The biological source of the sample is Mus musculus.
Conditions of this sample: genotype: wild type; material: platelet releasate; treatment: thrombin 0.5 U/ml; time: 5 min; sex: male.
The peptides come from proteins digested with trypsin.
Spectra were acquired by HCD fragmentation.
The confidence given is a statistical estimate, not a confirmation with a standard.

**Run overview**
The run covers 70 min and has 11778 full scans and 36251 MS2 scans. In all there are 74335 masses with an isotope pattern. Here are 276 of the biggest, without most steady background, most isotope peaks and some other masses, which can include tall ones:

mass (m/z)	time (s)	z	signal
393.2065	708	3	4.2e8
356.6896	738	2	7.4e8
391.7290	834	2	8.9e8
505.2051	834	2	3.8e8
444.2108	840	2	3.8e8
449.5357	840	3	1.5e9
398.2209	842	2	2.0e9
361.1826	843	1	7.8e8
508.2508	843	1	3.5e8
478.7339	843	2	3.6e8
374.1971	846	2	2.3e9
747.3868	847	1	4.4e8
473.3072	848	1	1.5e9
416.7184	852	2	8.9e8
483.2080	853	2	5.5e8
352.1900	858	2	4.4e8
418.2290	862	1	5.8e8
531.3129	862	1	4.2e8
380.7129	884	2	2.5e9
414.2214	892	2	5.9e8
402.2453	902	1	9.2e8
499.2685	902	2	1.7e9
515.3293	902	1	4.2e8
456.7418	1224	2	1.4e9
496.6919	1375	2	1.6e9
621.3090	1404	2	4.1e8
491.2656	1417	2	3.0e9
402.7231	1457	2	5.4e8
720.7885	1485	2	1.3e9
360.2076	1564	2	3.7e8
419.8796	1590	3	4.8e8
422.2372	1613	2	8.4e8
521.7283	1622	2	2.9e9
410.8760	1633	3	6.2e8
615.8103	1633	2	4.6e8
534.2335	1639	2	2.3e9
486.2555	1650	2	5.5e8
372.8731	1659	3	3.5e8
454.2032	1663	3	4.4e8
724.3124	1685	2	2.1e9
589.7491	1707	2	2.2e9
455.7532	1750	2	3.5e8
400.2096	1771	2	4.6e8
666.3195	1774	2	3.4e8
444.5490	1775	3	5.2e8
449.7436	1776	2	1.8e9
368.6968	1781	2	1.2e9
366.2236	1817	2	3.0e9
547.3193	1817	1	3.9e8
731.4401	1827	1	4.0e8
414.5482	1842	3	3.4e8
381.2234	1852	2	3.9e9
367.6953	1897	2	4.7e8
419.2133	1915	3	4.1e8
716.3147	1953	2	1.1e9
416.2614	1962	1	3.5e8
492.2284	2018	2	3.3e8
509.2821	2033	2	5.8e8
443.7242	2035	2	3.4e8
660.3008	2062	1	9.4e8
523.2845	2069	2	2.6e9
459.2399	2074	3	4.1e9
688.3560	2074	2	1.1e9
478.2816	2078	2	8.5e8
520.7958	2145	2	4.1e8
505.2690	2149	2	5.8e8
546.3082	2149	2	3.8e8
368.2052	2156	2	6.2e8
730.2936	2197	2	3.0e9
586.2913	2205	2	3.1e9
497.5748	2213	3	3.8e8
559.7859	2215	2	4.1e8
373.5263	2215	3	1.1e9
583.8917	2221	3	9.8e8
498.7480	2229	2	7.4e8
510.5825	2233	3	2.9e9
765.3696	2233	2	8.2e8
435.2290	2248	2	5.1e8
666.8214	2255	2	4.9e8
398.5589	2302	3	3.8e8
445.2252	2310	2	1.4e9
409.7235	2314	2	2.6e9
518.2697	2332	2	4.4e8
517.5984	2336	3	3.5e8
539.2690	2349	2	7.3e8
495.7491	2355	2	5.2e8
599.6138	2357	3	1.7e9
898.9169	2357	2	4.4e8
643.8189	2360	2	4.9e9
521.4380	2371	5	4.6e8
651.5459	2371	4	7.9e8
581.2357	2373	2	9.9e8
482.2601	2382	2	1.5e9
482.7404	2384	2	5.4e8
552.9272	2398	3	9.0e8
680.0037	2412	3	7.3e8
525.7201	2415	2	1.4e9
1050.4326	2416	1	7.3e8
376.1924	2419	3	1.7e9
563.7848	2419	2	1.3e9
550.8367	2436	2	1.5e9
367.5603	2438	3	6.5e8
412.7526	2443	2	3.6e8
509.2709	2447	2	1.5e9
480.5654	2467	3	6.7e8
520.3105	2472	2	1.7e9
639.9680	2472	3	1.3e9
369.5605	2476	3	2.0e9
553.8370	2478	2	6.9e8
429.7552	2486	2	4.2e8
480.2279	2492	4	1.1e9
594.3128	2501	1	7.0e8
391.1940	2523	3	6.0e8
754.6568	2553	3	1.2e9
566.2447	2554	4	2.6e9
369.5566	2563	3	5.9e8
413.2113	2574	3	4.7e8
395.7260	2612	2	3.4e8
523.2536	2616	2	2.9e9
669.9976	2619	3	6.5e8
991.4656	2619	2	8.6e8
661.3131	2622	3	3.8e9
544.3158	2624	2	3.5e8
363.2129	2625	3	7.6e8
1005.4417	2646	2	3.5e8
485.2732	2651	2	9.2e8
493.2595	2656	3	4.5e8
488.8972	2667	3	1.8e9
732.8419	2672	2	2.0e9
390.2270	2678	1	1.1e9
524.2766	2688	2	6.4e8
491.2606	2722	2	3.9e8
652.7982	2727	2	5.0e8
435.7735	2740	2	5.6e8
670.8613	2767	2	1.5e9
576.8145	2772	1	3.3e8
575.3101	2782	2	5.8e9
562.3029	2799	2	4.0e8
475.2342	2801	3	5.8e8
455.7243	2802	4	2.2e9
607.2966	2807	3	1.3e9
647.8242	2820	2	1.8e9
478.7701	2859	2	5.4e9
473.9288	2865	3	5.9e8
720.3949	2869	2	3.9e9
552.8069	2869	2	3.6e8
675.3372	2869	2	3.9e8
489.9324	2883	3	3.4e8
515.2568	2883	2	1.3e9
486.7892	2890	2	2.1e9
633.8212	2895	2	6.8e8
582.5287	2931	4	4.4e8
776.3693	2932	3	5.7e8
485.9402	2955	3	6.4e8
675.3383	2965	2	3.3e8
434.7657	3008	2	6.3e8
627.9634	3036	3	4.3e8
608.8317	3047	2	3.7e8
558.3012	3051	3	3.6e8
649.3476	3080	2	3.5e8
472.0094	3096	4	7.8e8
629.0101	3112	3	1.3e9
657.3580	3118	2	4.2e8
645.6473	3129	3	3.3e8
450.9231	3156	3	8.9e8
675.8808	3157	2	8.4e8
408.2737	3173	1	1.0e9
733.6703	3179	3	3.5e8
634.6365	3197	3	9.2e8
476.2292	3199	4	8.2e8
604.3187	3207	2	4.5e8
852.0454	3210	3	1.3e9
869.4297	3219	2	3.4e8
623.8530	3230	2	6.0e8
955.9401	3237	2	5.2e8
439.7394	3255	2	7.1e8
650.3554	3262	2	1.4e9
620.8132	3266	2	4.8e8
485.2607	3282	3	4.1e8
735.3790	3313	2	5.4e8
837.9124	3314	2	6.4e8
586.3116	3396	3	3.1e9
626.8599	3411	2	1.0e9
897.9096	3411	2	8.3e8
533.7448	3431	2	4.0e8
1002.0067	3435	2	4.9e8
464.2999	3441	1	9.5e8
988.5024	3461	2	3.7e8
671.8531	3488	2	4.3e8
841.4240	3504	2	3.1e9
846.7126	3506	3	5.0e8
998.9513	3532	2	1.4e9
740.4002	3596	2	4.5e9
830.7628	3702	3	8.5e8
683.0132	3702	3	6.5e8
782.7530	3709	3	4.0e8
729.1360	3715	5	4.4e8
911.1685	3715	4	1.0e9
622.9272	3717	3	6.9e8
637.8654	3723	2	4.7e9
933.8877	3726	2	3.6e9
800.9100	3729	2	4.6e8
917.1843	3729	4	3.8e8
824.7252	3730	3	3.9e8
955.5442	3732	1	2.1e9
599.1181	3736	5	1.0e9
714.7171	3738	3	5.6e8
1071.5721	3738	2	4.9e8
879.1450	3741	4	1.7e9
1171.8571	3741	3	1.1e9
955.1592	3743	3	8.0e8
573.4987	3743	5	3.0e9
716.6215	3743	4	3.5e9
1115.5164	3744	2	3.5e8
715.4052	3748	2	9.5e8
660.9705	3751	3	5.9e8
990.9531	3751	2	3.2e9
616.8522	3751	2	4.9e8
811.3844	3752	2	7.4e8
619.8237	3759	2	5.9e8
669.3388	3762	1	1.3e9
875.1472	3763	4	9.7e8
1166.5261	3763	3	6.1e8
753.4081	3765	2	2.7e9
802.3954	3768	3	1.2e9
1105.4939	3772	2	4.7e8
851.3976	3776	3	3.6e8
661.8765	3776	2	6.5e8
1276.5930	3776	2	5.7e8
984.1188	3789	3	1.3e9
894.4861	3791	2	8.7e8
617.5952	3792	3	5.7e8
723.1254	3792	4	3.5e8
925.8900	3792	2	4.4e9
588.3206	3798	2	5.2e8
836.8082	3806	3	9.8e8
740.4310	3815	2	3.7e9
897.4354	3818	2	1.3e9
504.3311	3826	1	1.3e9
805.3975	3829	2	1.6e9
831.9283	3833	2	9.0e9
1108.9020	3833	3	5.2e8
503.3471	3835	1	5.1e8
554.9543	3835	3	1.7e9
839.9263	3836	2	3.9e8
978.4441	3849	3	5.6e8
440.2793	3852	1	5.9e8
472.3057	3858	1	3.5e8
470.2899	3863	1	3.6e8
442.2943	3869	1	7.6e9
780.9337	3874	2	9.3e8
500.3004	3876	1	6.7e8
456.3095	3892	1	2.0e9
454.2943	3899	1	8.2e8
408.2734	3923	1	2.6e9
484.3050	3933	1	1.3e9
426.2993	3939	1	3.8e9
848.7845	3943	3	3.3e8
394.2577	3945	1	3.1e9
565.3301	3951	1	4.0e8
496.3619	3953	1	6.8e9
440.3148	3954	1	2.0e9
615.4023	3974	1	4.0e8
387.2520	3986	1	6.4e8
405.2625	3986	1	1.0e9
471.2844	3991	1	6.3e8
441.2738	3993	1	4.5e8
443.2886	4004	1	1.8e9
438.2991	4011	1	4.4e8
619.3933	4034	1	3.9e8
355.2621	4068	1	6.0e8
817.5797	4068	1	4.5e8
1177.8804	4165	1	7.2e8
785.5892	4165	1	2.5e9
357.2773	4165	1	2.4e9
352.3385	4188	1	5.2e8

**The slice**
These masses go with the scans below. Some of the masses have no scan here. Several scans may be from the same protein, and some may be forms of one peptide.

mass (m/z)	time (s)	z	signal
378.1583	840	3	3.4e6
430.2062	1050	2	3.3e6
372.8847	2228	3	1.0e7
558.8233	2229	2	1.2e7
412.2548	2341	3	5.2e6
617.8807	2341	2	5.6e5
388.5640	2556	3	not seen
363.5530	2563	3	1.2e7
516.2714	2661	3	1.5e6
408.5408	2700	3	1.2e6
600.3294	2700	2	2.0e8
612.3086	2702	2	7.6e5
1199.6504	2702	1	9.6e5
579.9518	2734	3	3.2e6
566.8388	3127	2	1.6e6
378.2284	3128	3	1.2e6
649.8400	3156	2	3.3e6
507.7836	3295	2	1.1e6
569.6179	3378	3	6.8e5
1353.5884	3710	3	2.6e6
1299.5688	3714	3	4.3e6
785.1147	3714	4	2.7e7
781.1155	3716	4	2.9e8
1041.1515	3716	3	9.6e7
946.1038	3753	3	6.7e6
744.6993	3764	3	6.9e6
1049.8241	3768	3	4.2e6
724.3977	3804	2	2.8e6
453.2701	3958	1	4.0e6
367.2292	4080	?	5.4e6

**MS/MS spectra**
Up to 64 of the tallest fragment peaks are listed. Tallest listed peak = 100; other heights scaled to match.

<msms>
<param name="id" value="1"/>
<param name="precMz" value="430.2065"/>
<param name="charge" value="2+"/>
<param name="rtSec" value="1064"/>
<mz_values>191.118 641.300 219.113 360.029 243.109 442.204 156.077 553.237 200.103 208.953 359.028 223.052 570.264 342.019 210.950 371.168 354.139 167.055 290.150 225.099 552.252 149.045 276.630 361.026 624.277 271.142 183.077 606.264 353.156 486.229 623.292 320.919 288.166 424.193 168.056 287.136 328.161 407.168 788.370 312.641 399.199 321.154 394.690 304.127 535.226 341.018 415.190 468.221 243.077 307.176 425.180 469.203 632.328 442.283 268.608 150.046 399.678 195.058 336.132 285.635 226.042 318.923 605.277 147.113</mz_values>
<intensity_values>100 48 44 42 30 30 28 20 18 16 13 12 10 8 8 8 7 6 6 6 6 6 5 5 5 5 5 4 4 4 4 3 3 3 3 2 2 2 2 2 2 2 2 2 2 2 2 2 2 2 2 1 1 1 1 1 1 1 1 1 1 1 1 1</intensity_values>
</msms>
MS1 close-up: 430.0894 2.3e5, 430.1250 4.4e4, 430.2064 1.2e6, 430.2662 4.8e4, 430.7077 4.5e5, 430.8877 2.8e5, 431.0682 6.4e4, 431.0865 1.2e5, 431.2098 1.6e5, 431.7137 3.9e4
Sequence: AFAQAQSH, probability 0.99
Protein: Pregnancy zone protein (Pzp, Q61838)
Labelled peaks:
156.077: y1
191.118: a2
200.103: internal AQ
219.113: b2
225.099: y2-H2O
243.109: y2
271.142: internal AQA
276.630: y5-H2O++
285.635: y5++
287.136: internal AQS
290.150: b3
312.641: y6-NH3++
321.154: y6++
328.161: internal QAQ
353.156: y3-H2O
354.139: y3-NH3
371.168: y3
394.690: y7++
399.199: internal AQAQ
415.190: internal QAQS
424.193: y4-H2O
425.180: y4-NH3
442.204: y4
552.252: y5-H2O
553.237: y5-NH3
570.264: y5
623.292: y6-H2O
624.277: y6-NH3
641.300: y6
788.370: y7

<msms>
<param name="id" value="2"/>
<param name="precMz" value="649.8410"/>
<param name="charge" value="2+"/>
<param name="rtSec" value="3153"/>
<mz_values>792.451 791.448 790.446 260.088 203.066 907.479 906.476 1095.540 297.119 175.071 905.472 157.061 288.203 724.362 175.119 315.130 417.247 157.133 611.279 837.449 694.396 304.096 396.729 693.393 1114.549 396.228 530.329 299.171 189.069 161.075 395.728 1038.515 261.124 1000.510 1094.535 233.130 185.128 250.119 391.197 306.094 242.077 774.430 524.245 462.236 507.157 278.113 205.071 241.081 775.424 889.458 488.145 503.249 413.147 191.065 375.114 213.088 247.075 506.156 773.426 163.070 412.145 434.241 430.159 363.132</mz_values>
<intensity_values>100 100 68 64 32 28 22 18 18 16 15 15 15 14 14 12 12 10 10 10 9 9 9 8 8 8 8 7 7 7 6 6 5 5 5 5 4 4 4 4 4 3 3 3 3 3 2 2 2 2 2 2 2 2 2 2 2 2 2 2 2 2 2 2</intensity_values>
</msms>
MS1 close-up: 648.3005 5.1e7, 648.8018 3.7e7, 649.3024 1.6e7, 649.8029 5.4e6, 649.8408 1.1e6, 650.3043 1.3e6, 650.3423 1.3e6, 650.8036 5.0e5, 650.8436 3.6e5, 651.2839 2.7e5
Sequence: AINYLISGYQ(deam)R, probability 0.90
Protein: Pregnancy zone protein (Pzp, Q61838)
Labelled peaks:
157.133: a2
175.119: y1
185.128: b2
299.171: b3
434.241: a4
462.236: b4
524.245: y4
611.279: y5
724.362: y6
837.449: y7
1000.510: y8
1114.549: y9

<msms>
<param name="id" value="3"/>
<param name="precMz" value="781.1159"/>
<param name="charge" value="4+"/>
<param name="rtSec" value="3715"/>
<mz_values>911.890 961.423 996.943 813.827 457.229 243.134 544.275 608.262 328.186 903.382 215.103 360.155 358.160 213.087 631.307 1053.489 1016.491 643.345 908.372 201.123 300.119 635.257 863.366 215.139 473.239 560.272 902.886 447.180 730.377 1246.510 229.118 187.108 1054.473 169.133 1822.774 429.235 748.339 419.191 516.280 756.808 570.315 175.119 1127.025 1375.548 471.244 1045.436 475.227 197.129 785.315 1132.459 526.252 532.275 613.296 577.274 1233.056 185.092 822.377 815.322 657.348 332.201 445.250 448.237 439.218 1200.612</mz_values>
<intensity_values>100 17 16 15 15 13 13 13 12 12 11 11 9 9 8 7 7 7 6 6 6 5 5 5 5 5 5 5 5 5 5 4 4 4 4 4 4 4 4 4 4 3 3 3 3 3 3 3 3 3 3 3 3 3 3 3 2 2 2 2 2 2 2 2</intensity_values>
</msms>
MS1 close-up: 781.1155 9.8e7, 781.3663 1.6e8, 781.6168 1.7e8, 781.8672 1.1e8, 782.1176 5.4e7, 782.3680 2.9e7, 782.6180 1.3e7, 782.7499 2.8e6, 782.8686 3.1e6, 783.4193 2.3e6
Sequence: VDLEISPDFLAVPVGGHENSHC(cam)IC(cam)GNER, probability 0.99
Protein: Pregnancy zone protein (Pzp, Q61838)
Labelled peaks:
169.133: internal VP-CO
175.119: y1
185.092: internal SP
187.108: a2
197.129: internal VP
201.123: internal IS
213.087: internal PD
215.103: b2
215.139: internal LE-CO
229.118: internal DL
243.134: internal LE
300.119: internal SPD
328.186: b3
358.160: internal DLE
360.155: internal PDF
429.235: a4
439.218: b4-H2O
457.229: b4
471.244: internal DLEI
473.239: internal PDFL
475.227: y4
544.275: internal PDFLA
570.315: b5
577.274: internal PVGGHE
608.262: y16+++
635.257: y5
643.345: internal PDFLAV
657.348: b6
748.339: y6
756.808: y12++
785.315: y13++
813.827: y14++
822.377: y22+++
863.366: y15++
902.886: y16-H2O++
903.382: y16-NH3++
908.372: y7
911.890: y16++
961.423: y17++
996.943: y18++
1016.491: b9
1045.436: y8
1053.489: y19++
1127.025: y20++
1132.459: y9
1200.612: b11
1233.056: y22++
1246.510: y10
1375.548: y11
1822.774: y16

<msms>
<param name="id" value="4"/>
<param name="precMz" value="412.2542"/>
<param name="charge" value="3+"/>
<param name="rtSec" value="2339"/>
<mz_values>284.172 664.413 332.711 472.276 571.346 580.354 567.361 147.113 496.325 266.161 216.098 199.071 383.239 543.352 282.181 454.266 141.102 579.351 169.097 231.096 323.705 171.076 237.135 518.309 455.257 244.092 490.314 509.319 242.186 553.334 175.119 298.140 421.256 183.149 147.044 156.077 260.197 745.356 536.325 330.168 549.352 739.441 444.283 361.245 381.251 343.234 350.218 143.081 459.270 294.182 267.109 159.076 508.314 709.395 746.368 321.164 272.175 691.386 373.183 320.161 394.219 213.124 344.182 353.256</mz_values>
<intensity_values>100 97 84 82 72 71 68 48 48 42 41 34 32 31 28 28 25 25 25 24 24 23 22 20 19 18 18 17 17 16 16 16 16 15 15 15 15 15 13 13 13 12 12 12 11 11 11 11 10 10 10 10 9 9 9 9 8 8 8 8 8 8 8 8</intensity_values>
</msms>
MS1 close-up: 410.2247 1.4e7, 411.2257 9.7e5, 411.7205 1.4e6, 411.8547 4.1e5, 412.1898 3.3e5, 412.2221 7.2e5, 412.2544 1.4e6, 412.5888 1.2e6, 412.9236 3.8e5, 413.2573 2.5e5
Sequence: KLTEVPALVHK, probability 0.99
Protein: Pregnancy zone protein (Pzp, Q61838)
Labelled peaks:
141.102: internal PA-CO
147.113: y1
169.097: internal PA
231.096: internal TE
237.135: internal VH
242.186: b2
266.161: y2-H2O
282.181: internal PAL
284.172: y2
330.168: internal TEV
332.711: y6++
343.234: b3
344.182: internal LTE
350.218: internal LVH
381.251: internal VPAL
383.239: y3
421.256: internal ALVH
444.283: a4
454.266: b4-H2O
472.276: b4
496.325: y4
518.309: internal PALVH
543.352: a5
553.334: b5-H2O
567.361: y5
571.346: b5
664.413: y6
739.441: b7

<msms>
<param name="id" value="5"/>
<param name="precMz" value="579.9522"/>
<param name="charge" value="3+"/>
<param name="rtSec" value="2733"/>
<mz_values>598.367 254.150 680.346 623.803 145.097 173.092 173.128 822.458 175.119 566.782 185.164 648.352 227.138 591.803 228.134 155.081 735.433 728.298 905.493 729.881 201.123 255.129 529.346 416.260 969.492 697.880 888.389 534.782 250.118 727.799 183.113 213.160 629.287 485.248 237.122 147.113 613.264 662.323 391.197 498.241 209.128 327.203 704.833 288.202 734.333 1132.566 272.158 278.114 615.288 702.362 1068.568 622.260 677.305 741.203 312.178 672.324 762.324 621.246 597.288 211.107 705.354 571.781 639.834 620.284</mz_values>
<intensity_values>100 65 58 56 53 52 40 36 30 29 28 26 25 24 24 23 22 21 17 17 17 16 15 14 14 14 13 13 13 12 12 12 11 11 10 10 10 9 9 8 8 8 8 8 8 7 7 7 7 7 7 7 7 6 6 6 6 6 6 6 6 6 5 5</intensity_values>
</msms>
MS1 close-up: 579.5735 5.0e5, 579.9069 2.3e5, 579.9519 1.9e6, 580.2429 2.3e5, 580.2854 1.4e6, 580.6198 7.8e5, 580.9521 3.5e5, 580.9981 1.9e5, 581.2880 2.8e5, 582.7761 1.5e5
Sequence: ATVLNYM(ox)SH(ox)C(cam)IQIR, probability 0.70
Protein: Pregnancy zone protein (Pzp, Q61838), if the peptide is right
Labelled peaks:
145.097: a2
155.081: b2-H2O
173.092: b2
175.119: y1
254.150: b3-H2O
272.158: b3
288.202: y2
327.203: internal VLN
391.197: internal LNY
416.260: y3
529.346: y4
620.284: y9++
677.305: y10++

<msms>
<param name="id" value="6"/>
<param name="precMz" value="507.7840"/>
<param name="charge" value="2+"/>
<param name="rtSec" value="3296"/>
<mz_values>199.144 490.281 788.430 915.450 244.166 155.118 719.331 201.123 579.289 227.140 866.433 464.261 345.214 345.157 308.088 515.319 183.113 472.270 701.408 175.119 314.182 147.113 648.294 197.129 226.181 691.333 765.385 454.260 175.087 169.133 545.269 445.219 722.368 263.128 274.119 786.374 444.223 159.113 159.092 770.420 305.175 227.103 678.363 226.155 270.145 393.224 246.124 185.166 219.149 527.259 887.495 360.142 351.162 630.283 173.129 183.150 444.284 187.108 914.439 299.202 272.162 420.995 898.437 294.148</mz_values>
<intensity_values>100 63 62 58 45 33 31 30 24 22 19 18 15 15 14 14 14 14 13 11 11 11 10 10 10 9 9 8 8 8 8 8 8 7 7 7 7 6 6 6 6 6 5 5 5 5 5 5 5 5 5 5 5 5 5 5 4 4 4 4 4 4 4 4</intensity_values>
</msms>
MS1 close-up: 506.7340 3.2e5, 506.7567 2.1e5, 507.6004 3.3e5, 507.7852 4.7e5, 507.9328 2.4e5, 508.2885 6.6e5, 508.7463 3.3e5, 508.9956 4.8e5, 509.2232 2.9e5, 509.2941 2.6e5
Sequence: (+26)-TVSWAVTPK, probability 0.75
Protein: Pregnancy zone protein (Pzp, Q61838), if the peptide is right
Labelled peaks:
147.113: y1
159.092: immonium W
199.144: a2
226.155: y2-H2O
227.140: b2
244.166: y2
272.162: internal AVT
345.157: internal SWA
345.214: y3
444.223: internal VSWA
444.284: y4
515.319: y5
701.408: y6
770.420: y7-H2O
788.430: y7
887.495: y8

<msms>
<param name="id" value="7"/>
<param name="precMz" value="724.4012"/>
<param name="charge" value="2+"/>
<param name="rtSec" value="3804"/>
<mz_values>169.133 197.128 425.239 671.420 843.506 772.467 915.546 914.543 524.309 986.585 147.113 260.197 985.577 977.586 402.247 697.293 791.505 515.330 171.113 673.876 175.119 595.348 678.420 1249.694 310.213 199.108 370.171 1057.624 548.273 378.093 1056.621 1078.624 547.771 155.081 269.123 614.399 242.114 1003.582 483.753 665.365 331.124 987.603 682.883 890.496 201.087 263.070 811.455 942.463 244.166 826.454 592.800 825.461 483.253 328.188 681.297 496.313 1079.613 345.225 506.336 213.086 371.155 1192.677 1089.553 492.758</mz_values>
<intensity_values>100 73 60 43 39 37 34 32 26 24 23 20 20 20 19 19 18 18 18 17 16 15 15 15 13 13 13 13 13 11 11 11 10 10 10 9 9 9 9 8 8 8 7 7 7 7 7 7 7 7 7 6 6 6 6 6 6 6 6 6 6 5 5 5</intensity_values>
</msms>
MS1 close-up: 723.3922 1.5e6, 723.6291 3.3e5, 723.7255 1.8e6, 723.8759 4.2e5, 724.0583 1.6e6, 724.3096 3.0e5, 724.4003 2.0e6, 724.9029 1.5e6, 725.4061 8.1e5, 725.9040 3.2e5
Sequence: TPGNTWLTAFVLK, probability 0.99
Protein: Pregnancy zone protein (Pzp, Q61838)
Labelled peaks:
147.113: y1
171.113: a2
199.108: b2
260.197: y2
269.123: internal PGN
370.171: b4
506.336: y4
665.365: y12-NH3++
673.876: y12++
678.420: y6
791.505: y7
942.463: b9
977.586: y8
1078.624: y9
1089.553: b10
1192.677: y10
1249.694: y11

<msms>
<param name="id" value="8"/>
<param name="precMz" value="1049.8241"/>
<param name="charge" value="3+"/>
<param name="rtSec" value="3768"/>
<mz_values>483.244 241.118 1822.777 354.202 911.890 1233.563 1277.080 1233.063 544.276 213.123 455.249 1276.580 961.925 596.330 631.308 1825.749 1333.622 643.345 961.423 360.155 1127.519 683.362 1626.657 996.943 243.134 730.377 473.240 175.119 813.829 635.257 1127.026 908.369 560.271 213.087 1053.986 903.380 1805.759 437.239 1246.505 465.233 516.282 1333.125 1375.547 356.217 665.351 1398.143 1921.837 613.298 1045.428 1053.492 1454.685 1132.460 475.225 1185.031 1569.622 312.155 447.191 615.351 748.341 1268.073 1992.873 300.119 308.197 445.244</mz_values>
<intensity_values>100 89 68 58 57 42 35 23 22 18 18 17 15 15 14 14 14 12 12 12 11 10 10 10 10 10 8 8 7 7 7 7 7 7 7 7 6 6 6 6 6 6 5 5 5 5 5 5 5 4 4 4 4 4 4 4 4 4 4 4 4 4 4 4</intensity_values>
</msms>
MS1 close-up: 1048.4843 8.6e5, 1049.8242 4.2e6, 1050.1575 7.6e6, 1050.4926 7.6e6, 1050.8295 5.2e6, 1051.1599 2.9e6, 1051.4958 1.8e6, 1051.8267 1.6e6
Compared with scan 3, the neutral mass is about 26.02 Da heavier. Shared peaks include that scan's y14++, y16, y16++, y17++, y18++, y19++, y20++ and y22++. Shifted by that mass: scan 3's b2 to 241.118, b3 to 354.202, b4 to 483.244, b5 to 596.330, b6 to 683.362.
Sequence: (+26)-VDLEISPDFLAVPVGGHENSHC(cam)IC(cam)GNER, probability 0.90
Protein: Pregnancy zone protein (Pzp, Q61838)
Labelled peaks:
175.119: y1
213.087: internal PD
213.123: a2
241.118: b2
243.134: internal LE
300.119: internal SPD
354.202: b3
356.217: internal LEI
360.155: internal PDF
447.191: internal SPDF
455.249: a4
465.233: b4-H2O
473.240: internal PDFL
475.225: y4
483.244: b4
544.276: internal PDFLA
596.330: b5
635.257: y5
643.345: internal PDFLAV
665.351: b6-H2O
683.362: b6
748.341: y6
813.829: y14++
903.380: y16-NH3++
908.369: y7
911.890: y16++
961.423: y17++
961.925: y17++ 13C
996.943: y18++
1045.428: y8
1053.492: y19++
1053.986: y19++ 13C
1127.026: y20++
1127.519: y20++ 13C
1132.460: y9
1233.063: y22++
1233.563: y22++ 13C
1246.505: y10
1268.073: y23-NH3++
1276.580: y23++
1277.080: y23++ 13C
1333.125: y24++
1333.622: y24++ 13C
1375.547: y11
1569.622: y13
1626.657: y14
1805.759: y16-NH3
1822.777: y16
1921.837: y17
1992.873: y18

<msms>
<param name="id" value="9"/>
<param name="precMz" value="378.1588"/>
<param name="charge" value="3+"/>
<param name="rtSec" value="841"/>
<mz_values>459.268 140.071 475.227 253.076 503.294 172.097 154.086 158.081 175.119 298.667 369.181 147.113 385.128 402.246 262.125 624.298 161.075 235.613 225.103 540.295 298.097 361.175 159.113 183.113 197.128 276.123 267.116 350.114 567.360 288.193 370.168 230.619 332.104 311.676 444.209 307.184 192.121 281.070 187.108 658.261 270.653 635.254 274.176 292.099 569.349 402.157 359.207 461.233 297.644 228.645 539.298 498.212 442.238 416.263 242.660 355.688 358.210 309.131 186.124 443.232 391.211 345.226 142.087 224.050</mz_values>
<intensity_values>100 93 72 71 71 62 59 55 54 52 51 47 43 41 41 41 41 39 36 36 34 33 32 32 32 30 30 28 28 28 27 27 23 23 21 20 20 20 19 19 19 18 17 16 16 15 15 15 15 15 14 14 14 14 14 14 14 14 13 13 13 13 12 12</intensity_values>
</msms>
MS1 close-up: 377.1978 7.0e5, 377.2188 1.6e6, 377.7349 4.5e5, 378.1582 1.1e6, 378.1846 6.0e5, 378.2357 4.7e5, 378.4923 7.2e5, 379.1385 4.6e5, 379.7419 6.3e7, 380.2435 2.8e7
Relative to scan 3, this peptide measures about 1988.98 Da lighter. Recurring here: that scan's y1, y4 and y5.
Sequence: SHC(cam)IC(cam)GNER, probability 0.75
Protein: Pregnancy zone protein (Pzp, Q61838), if the peptide is right
Labelled peaks:
175.119: y1
225.103: b2
309.131: y5-H2O++
385.128: b3
475.227: y4
498.212: b4
635.254: y5

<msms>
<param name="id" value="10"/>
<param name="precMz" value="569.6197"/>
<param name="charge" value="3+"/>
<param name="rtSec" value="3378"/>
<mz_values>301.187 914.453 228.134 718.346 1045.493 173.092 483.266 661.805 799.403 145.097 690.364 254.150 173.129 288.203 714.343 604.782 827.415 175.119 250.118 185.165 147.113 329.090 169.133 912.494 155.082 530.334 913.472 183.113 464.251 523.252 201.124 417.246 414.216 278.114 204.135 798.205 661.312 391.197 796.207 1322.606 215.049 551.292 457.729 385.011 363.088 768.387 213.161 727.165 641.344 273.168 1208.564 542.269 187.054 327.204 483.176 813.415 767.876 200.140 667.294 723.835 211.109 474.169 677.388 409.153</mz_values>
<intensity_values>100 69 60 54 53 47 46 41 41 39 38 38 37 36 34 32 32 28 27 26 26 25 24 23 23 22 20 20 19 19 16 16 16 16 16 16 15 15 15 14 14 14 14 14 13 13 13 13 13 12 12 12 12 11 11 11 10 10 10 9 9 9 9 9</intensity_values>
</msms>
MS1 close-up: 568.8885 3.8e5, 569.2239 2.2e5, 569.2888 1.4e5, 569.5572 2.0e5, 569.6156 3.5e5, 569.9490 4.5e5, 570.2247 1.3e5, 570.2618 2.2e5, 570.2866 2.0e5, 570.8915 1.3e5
Sequence: ATVLNYMSHC(cam)IQ(deam)IR, probability 0.90
Protein: Pregnancy zone protein (Pzp, Q61838)
Labelled peaks:
145.097: a2
155.082: b2-H2O
173.092: b2
173.129: internal TV-CO
175.119: y1
183.113: internal TV-H2O
185.165: internal VL-CO
200.140: internal LN-CO
201.124: internal TV
213.161: internal VL
228.134: internal LN
250.118: internal NY-CO
254.150: b3-H2O
278.114: internal NY
288.203: y2
327.204: internal VLN
391.197: internal LNY
409.153: internal NYM
414.216: y6++
417.246: y3
457.729: y7++
523.252: y8++
530.334: y4
604.782: y9++
661.805: y10++
690.364: y5
718.346: y11++
767.876: y12++
827.415: y6
914.453: y7
1045.493: y8
1208.564: y9
1322.606: y10

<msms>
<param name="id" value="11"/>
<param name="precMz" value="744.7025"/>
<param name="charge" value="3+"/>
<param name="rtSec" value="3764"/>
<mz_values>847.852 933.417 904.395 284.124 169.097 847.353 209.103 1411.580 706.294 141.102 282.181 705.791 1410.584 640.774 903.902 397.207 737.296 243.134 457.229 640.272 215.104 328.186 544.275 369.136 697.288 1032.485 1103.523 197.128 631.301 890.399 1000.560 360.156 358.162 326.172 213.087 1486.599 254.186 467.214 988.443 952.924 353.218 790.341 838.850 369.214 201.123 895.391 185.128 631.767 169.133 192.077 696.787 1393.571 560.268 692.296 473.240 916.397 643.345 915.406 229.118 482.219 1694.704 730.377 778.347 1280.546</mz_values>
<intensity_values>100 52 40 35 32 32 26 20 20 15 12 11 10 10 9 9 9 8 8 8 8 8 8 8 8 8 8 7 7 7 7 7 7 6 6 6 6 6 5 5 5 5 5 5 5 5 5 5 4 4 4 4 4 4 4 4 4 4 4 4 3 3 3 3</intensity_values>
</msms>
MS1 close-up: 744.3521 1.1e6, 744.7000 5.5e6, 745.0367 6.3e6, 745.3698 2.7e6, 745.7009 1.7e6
Relative to scan 3, this peptide measures about 889.35 Da lighter. Shared peaks include scan 3's b2, b3 and b4. Moved by the same mass, divided by the ion's charge: that scan's y16 to 933.417 (y9 here), y16++ to 467.214 (y9++ here).
Sequence: VDLEISPDFLAVPVGGHENSH, probability 0.90
Protein: Pregnancy zone protein (Pzp, Q61838)
Labelled peaks:
215.104: b2
328.186: b3
457.229: b4
467.214: y9++
737.296: y7
915.406: y9-H2O
916.397: y9-NH3
933.417: y9
1032.485: y10
1103.523: y11

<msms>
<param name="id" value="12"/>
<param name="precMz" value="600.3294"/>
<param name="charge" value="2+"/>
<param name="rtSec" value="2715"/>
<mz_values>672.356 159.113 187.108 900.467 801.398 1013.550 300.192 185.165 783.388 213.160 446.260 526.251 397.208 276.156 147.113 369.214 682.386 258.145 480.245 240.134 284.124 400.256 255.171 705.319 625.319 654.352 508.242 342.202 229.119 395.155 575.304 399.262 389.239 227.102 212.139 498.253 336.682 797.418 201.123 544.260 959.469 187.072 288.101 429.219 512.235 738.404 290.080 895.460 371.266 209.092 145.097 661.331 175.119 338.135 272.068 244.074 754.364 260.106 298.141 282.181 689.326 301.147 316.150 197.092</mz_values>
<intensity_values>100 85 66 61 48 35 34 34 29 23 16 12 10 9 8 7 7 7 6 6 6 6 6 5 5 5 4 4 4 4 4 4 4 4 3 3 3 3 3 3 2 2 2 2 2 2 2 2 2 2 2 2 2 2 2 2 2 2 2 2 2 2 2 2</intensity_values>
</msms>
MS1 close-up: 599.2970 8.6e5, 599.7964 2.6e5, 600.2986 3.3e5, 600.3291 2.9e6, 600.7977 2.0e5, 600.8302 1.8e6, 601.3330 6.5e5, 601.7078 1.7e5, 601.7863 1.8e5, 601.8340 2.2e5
Sequence: SVIVEPEGIEK, probability 0.99
Protein: Pregnancy zone protein (Pzp, Q61838)
Labelled peaks:
147.113: y1
159.113: a2
185.165: internal VI-CO
187.072: internal EG
187.108: b2
201.123: internal VE-CO
209.092: internal EP-H2O
213.160: internal VI
227.102: internal EP
229.119: internal VE
258.145: y2-H2O
276.156: y2
282.181: b3-H2O
284.124: internal PEG
300.192: b3
336.682: y6++
342.202: internal IVE
371.266: a4
389.239: y3
397.208: internal PEGI
399.262: b4
446.260: y4
526.251: internal PEGIE
575.304: y5
654.352: y6-H2O
672.356: y6
783.388: y7-H2O
801.398: y7
900.467: y8
1013.550: y9

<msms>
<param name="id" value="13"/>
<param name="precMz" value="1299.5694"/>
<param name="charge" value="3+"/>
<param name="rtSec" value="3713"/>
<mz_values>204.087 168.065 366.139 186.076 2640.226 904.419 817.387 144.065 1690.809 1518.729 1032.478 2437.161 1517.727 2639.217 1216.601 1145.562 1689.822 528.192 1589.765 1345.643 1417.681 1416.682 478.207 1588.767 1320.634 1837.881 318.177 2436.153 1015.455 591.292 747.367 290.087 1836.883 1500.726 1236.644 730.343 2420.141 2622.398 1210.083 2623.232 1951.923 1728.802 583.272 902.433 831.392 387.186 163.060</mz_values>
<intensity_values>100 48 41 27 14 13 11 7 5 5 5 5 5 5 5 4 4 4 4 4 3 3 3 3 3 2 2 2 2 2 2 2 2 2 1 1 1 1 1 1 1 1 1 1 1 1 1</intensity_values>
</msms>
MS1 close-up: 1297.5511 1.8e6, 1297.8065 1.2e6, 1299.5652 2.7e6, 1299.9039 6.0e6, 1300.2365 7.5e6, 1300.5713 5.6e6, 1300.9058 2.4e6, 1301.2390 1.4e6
Sequence: no peptide assigned

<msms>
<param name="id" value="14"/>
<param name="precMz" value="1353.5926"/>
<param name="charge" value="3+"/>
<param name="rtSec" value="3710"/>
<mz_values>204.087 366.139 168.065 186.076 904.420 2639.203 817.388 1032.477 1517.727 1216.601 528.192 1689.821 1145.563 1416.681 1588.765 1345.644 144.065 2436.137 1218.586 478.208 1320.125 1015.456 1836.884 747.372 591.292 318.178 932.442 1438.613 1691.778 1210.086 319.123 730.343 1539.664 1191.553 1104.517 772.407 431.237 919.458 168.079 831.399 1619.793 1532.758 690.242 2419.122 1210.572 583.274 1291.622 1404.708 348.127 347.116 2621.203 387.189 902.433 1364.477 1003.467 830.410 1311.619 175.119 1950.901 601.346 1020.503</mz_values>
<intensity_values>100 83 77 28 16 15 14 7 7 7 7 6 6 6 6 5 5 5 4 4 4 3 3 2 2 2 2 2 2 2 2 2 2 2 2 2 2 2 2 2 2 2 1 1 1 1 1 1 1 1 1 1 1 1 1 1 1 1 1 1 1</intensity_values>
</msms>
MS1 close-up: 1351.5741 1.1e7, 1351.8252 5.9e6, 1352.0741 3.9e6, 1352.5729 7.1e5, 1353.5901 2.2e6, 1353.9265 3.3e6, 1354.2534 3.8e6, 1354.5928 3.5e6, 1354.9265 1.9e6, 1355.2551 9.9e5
Sequence: SLGEVN(HexNAc4Hex5)FTATAEALQSPELC(cam)GNK, probability 0.90
Protein: Pregnancy zone protein (Pzp, Q61838)
Labelled peaks:
144.065: oxonium HexNAc fragment
168.065: oxonium HexNAc-2H2O
186.076: oxonium HexNAc-H2O
204.087: oxonium HexNAc
318.178: y3
366.139: oxonium HexHexNAc
387.189: b4
478.208: y4
528.192: oxonium Hex2HexNAc
583.274: b6-NH3
591.292: y5
730.343: b7-NH3
747.372: b7
817.388: y7
830.410: b8-H2O
902.433: b9-NH3
904.420: y8
919.458: b9
1003.467: b10-NH3
1015.456: y9-NH3
1020.503: b10
1032.477: y9
1145.563: y10
1216.601: y11
1218.586: Y0++
1291.622: b13
1320.125: Y1++
1345.644: y12
1404.708: b14
1416.681: y13
1517.727: y14
1532.758: b15
1588.765: y15
1619.793: b16
1689.821: y16
1836.884: y17

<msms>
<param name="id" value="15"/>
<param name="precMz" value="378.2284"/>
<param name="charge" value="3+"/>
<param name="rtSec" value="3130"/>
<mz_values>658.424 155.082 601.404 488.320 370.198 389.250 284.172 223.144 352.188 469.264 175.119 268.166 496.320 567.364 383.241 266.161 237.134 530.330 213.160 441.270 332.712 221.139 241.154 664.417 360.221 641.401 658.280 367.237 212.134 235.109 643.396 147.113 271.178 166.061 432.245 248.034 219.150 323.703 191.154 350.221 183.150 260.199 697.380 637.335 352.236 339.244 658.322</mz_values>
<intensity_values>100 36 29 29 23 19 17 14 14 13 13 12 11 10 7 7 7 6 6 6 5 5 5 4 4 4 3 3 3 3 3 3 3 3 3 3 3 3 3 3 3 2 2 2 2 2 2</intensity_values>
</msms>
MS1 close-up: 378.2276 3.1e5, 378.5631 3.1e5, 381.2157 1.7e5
Relative to scan 4, this peptide measures about 102.08 Da lighter. The peaks in common include scan 4's y1, y2, y3, y4, y5, y6 and y6++. Shifted by that mass: scan 4's b3 to 241.154 (b2 here), b4 to 370.198 (b3 here), b5 to 469.264 (b4 here).
Sequence: (+26)-LTEVPALVHK, probability 0.90
Protein: Pregnancy zone protein (Pzp, Q61838)
Labelled peaks:
147.113: y1
213.160: a2
223.144: b2-H2O
241.154: b2
266.161: y2-H2O
268.166: internal VPA
284.172: y2
332.712: y6++
350.221: internal LVH
352.188: b3-H2O
370.198: b3
383.241: y3
441.270: a4
469.264: b4
496.320: y4
567.364: y5
664.417: y6

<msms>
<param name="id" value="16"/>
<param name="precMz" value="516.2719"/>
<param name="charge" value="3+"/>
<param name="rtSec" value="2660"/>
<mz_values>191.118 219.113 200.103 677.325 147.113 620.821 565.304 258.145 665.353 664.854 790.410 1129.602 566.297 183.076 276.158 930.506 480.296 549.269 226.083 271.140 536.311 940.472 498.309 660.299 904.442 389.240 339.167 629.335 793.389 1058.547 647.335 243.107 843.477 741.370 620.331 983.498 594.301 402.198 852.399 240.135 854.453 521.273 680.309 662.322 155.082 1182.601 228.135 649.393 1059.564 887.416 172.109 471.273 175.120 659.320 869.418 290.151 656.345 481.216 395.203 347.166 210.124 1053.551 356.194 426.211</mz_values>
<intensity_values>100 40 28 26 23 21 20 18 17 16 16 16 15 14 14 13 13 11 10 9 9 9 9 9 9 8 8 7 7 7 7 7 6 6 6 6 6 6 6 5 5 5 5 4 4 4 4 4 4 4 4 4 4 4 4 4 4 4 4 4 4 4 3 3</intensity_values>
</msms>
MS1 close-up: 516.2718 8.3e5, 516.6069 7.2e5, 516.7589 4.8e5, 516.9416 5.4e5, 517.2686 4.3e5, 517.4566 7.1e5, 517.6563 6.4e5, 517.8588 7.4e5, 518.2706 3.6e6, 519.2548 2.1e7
Relative to scan 1, the neutral mass is about 687.40 Da heavier. Recurring here: that scan's b2 and b3. Shifted by that mass, divided by the ion's charge: that scan's y1 to 843.477 (y6 here), y2 to 930.506 (y7 here), y4 to 1129.602 (y9 here), y5++ to 629.335 (y10++ here), y6++ to 664.854 (y11++ here).
Sequence: AFAQAQSH(cam)IFIEK, probability 0.90
Protein: Pregnancy zone protein (Pzp, Q61838)
Labelled peaks:
147.113: y1
172.109: internal AQ-CO
191.118: a2
200.103: internal AQ
219.113: b2
258.145: y2-H2O
271.140: internal AQA
276.158: y2
290.151: b3
389.240: y3
395.203: internal SH(cam)I
481.216: internal AQSH(cam)
521.273: y8-NH3++
536.311: y4
565.304: y9++
620.331: y10-H2O++
620.821: y10-NH3++
629.335: y10++
649.393: y5
656.345: y11-NH3++
664.854: y11++
665.353: y11++ 13C
843.477: y6
930.506: y7
1129.602: y9

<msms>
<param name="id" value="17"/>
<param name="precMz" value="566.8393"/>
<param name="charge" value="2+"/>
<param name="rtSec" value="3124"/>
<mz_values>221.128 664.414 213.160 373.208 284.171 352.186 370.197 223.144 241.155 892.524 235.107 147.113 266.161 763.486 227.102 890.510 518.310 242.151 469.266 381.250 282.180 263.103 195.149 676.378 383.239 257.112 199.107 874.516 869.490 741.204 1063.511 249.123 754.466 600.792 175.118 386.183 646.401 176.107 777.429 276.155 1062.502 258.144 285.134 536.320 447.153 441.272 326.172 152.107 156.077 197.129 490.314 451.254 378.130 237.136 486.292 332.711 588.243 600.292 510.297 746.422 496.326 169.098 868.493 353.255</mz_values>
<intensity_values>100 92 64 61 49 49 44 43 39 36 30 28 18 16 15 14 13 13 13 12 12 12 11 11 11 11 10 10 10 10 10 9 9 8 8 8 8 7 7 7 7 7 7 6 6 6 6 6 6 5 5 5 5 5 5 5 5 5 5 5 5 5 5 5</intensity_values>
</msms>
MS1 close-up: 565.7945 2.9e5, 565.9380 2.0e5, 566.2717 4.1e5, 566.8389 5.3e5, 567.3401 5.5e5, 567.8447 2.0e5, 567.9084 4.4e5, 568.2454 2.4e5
Sequence: (+26)-LTEVPALVHK, probability 0.45
Protein: Pregnancy zone protein (Pzp, Q61838), if the peptide is right
Labelled peaks:
147.113: y1
169.098: internal PA
197.129: internal VP
213.160: a2
223.144: b2-H2O
237.136: internal VH
241.155: b2
266.161: y2-H2O
282.180: internal PAL
284.171: y2
326.172: internal EVP
332.711: y6++
352.186: b3-H2O
370.197: b3
381.250: internal VPAL
383.239: y3
441.272: a4
451.254: b4-H2O
469.266: b4
496.326: y4
518.310: internal PALVH
664.414: y6
763.486: y7
874.516: y8-H2O
892.524: y8

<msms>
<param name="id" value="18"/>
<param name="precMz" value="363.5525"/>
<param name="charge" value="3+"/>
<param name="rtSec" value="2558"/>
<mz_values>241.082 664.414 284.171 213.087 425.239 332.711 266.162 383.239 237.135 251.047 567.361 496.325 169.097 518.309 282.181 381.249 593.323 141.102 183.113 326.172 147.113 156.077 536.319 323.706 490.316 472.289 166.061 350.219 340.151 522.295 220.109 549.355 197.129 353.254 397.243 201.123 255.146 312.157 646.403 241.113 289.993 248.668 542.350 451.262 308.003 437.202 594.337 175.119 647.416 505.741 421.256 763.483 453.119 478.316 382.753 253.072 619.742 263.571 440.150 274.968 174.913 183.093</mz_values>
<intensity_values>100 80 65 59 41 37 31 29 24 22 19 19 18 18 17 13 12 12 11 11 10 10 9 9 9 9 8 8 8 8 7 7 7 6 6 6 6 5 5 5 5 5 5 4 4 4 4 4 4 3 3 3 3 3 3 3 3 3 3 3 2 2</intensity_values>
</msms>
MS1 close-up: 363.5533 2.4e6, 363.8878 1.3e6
Compared with scan 15, the neutral mass is about 44.03 Da lighter. Shared peaks include scan 15's y1, y2, y3, y4, y5, y6 and y6++. Moved by the same mass: scan 15's b2 to 197.129, b3 to 326.172, b4 to 425.239.
Sequence: LT(-h2o)EVPALVHK, probability 0.65; else LTE(-h2o)VPALVHK, probability 0.20
Protein: Pregnancy zone protein (Pzp, Q61838)
Labelled peaks (first sequence):
141.102: internal PA-CO
147.113: y1
169.097: internal PA
197.129: b2
213.087: internal T(-h2o)E
237.135: internal VH
248.668: y4++
266.162: y2-H2O
282.181: internal PAL
284.171: y2
312.157: internal T(-h2o)EV
326.172: b3
332.711: y6++
350.219: internal LVH
381.249: internal VPAL
383.239: y3
397.243: a4
421.256: internal ALVH
425.239: b4
478.316: y4-H2O
496.325: y4
518.309: internal PALVH
522.295: b5
567.361: y5
593.323: b6
664.414: y6
763.483: y7

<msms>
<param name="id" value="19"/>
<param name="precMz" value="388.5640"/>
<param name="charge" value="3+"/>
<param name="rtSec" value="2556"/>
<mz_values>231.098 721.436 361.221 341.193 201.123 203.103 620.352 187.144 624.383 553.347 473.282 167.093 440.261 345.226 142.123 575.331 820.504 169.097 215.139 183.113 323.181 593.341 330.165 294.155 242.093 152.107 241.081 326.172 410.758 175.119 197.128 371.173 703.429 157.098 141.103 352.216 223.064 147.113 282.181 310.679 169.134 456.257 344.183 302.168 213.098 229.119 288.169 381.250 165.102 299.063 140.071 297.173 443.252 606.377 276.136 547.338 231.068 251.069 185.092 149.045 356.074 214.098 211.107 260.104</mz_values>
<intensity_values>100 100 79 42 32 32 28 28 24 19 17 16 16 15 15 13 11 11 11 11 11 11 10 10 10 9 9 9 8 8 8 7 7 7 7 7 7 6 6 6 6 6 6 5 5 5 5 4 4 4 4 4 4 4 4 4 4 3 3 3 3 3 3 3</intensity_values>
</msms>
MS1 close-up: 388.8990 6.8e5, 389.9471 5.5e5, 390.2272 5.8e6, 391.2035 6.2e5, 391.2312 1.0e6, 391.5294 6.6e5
Sequence: LTEVPALVH(cam)K, probability 0.90
Protein: Pregnancy zone protein (Pzp, Q61838)
Labelled peaks:
141.103: internal PA-CO
147.113: y1
169.097: internal PA
187.144: a2
197.128: b2-H2O
201.123: internal EV-CO
203.103: internal TE-CO
211.107: internal EV-H2O
215.139: b2
229.119: internal EV
231.098: internal TE
282.181: internal PAL
294.155: internal VH(cam)
323.181: y2-H2O
326.172: b3-H2O
330.165: internal TEV
341.193: y2
344.183: b3
361.221: y6++
381.250: internal VPAL
410.758: y7++
440.261: y3
443.252: b4
553.347: y4
575.331: internal PALVH(cam)
624.383: y5
721.436: y6
820.504: y7

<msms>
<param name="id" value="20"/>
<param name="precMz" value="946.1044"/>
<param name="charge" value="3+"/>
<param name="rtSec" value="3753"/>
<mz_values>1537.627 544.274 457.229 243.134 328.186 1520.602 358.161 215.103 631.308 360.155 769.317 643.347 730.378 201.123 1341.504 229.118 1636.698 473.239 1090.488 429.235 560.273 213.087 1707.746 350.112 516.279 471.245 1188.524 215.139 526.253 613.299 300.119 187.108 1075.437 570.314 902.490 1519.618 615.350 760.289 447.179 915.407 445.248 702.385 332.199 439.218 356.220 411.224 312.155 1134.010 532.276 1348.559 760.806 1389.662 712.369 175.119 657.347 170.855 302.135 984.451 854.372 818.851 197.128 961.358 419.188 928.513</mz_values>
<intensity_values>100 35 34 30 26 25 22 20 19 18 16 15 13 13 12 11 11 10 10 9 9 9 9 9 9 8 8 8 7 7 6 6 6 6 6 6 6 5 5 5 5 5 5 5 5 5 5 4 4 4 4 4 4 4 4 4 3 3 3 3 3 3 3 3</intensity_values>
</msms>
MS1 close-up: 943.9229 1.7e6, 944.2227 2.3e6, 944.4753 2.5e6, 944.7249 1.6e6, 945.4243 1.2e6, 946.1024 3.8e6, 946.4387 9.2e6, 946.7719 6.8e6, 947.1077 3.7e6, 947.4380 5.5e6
Relative to scan 3, the neutral mass is about 285.14 Da lighter. Shared peaks include that scan's b2, b3, b4, b5 and b6. Moved by the same mass, divided by the ion's charge: scan 3's y5 to 350.112 (y3 here), y8 to 760.289 (y6 here), y10 to 961.358 (y8 here), y16 to 1537.627 (y14 here), y16++ to 769.317 (y14++ here).
Sequence: VDLEISPDFLAVPVGGHENSHC(cam)IC(cam)GN, probability 0.99
Protein: Pregnancy zone protein (Pzp, Q61838)
Labelled peaks:
187.108: a2
197.128: internal VP
201.123: internal IS
213.087: internal PD
215.103: b2
215.139: internal LE-CO
229.118: internal DL
243.134: internal LE
300.119: internal SPD
328.186: b3
332.199: internal FLA
350.112: y3
356.220: internal LEI
358.161: internal DLE
360.155: internal PDF
429.235: a4
439.218: b4-H2O
457.229: b4
471.245: internal DLEI
473.239: internal PDFL
544.274: internal PDFLA
570.314: b5
643.347: internal PDFLAV
657.347: b6
760.289: y6
760.806: y14-NH3++
769.317: y14++
818.851: y15++
854.372: y16++
961.358: y8
984.451: y18++
1090.488: y20++
1134.010: y21++
1341.504: y12
1519.618: y14-H2O
1520.602: y14-NH3
1537.627: y14
1636.698: y15
1707.746: y16

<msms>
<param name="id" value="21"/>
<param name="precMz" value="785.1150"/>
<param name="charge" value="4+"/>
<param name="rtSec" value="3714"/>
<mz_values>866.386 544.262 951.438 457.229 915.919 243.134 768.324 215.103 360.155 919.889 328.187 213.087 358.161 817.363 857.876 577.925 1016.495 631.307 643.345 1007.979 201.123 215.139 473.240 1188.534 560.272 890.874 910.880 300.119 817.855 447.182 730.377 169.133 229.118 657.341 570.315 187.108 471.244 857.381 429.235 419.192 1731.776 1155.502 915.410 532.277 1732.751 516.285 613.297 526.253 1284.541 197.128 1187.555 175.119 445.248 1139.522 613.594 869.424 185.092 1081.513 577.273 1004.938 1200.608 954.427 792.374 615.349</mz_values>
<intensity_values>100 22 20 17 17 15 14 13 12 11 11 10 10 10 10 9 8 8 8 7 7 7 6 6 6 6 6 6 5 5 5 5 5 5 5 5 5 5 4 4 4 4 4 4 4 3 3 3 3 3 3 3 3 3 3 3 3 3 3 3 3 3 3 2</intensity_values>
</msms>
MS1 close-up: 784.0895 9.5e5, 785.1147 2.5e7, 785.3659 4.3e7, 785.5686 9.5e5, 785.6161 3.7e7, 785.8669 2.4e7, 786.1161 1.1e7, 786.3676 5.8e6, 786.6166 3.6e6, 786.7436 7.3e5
Sequence: VDLEISPDFLAVPVGGH(ox)ENSHC(cam)IC(cam)GNER, probability 0.10; else VDLEISPDFLAVPVGGHENSH(ox)C(cam)IC(cam)GNER, probability 0.10; else VDLEISPDFLAVP(ox)VGGHENSHC(cam)IC(cam)GNER, probability 0.10
Protein: Pregnancy zone protein (Pzp, Q61838), if the peptide is right
Labelled peaks (first sequence):
175.119: y1
187.108: a2
215.103: b2
328.187: b3
429.235: a4
457.229: b4
570.315: b5
613.594: y16+++
657.341: b6
869.424: b8
910.880: y16-H2O++
919.889: y16++
1004.938: y18++
1016.495: b9
1200.608: b11

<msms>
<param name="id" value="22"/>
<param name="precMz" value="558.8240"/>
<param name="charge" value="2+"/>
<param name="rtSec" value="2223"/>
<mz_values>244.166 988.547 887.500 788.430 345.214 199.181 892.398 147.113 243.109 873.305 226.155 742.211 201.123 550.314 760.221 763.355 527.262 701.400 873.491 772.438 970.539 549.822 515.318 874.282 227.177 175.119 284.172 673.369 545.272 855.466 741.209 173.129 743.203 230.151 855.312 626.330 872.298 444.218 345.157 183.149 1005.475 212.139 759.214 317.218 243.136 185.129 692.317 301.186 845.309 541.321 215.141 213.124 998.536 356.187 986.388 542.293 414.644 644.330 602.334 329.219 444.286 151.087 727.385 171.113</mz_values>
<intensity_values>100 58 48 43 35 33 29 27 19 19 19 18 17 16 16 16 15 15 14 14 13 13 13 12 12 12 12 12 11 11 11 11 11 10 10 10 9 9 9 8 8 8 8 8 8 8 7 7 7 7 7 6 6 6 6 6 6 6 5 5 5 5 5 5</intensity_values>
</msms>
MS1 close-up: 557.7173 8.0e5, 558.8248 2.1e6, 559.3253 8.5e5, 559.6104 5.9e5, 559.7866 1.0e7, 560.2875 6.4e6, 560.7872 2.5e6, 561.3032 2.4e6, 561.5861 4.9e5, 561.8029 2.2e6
Sequence: KTVSWAVTPK, probability 0.99
Protein: Pregnancy zone protein (Pzp, Q61838)
Labelled peaks:
147.113: y1
171.113: internal AV
173.129: internal TV-CO
201.123: internal TV
212.139: b2-H2O
213.124: b2-NH3
226.155: y2-H2O
230.151: b2
244.166: y2
329.219: b3
345.157: internal SWA
345.214: y3
444.286: y4
515.318: y5
549.822: prec-H2O++
550.314: prec-NH3++
602.334: b5
673.369: b6
701.400: y6
772.438: b7
788.430: y7
855.466: b8-H2O
873.491: b8
887.500: y8
970.539: b9
988.547: y9

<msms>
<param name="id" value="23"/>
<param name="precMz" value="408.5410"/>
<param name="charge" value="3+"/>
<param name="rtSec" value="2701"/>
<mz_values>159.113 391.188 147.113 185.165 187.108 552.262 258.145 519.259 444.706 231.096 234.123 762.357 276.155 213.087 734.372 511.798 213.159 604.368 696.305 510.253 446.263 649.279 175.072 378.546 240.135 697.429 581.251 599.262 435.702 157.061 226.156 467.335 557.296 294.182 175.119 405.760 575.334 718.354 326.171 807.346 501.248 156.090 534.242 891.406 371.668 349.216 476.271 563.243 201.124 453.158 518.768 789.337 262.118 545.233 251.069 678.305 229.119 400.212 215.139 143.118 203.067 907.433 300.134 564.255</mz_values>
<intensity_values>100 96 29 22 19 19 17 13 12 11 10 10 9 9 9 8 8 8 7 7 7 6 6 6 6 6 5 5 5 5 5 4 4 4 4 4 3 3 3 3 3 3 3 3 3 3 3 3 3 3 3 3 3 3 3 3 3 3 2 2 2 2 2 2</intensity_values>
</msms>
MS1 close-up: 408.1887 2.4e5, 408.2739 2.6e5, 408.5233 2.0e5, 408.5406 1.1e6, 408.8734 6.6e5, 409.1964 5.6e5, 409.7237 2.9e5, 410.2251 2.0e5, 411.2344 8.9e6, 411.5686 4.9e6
Relative to scan 12, this peptide measures about 23.96 Da heavier. Recurring here: scan 12's b2, y1, y2 and y4. Moved by the same mass: scan 12's y5 to 599.262.
Sequence: SVIVEPEGIEK + an aluminium ion in place of three protons (+23.958 Da) (site open), probability 0.90
Protein: Pregnancy zone protein (Pzp, Q61838)
Labelled peaks:
147.113: y1
159.113: a2
187.108: b2
258.145: y2-H2O
276.155: y2
300.134: y5++
326.171: internal VEP
446.263: y4
453.158: internal E(al)GIE
510.253: y9-H2O++
519.259: y9++
581.251: y5-H2O
599.262: y5
678.305: y6-H2O
807.346: y7-H2O

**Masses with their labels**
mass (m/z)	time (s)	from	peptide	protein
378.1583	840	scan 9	SHC(cam)IC(cam)GNER (uncertain)	Pzp, if the peptide is right
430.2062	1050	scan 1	AFAQAQSH	Pzp
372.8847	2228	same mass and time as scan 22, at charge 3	KTVSWAVTPK	Pzp
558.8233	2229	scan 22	KTVSWAVTPK	Pzp
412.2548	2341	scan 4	KLTEVPALVHK	Pzp
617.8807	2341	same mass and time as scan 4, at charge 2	KLTEVPALVHK	Pzp
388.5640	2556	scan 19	LTEVPALVH(cam)K	Pzp
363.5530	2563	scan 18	LT(-h2o)EVPALVHK (site uncertain)	Pzp
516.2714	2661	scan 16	AFAQAQSH(cam)IFIEK	Pzp
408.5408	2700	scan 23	SVIVEPEGIEK with an aluminium ion in place of three protons (+23.958 Da); the site is not settled	Pzp
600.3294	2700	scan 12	SVIVEPEGIEK	Pzp
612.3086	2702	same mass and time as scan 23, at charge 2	SVIVEPEGIEK and an aluminium ion in place of three protons (+23.958 Da), position not fixed by the fragments	Pzp
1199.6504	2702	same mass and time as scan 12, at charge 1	SVIVEPEGIEK	Pzp
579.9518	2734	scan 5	ATVLNYM(ox)SH(ox)C(cam)IQIR (uncertain)	Pzp, if the peptide is right
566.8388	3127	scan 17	(+26)-LTEVPALVHK (only a guess)	Pzp, if the peptide is right
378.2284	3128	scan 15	(+26)-LTEVPALVHK	Pzp
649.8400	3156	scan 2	AINYLISGYQ(deam)R	Pzp
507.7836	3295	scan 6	(+26)-TVSWAVTPK (uncertain)	Pzp, if the peptide is right
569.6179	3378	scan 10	ATVLNYMSHC(cam)IQ(deam)IR	Pzp
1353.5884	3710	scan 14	SLGEVN(HexNAc4Hex5)FTATAEALQSPELC(cam)GNK	Pzp
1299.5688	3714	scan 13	no label	-
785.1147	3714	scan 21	VDLEISPDFLAVPVGGH(ox)ENSHC(cam)IC(cam)GNER (only a guess)	Pzp, if the peptide is right
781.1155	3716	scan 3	VDLEISPDFLAVPVGGHENSHC(cam)IC(cam)GNER	Pzp
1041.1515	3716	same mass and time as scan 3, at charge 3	VDLEISPDFLAVPVGGHENSHC(cam)IC(cam)GNER	Pzp
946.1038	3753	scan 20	VDLEISPDFLAVPVGGHENSHC(cam)IC(cam)GN	Pzp
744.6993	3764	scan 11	VDLEISPDFLAVPVGGHENSH	Pzp
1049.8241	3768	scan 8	(+26)-VDLEISPDFLAVPVGGHENSHC(cam)IC(cam)GNER	Pzp
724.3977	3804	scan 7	TPGNTWLTAFVLK	Pzp
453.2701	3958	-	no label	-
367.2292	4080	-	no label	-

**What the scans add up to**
- Scans 1, 2, 3, 4, 7, 8, 10, 11, 12, 14, 15, 16, 18, 19, 20, 22 and 23: 13 peptides of Pregnancy zone protein (Pzp, Q61838). These scans cover residues 824-908, 914-924, 1016-1026 and 1048-1073 of its 1495 residues. Scans 5, 6, 9, 17 and 21 may belong here too.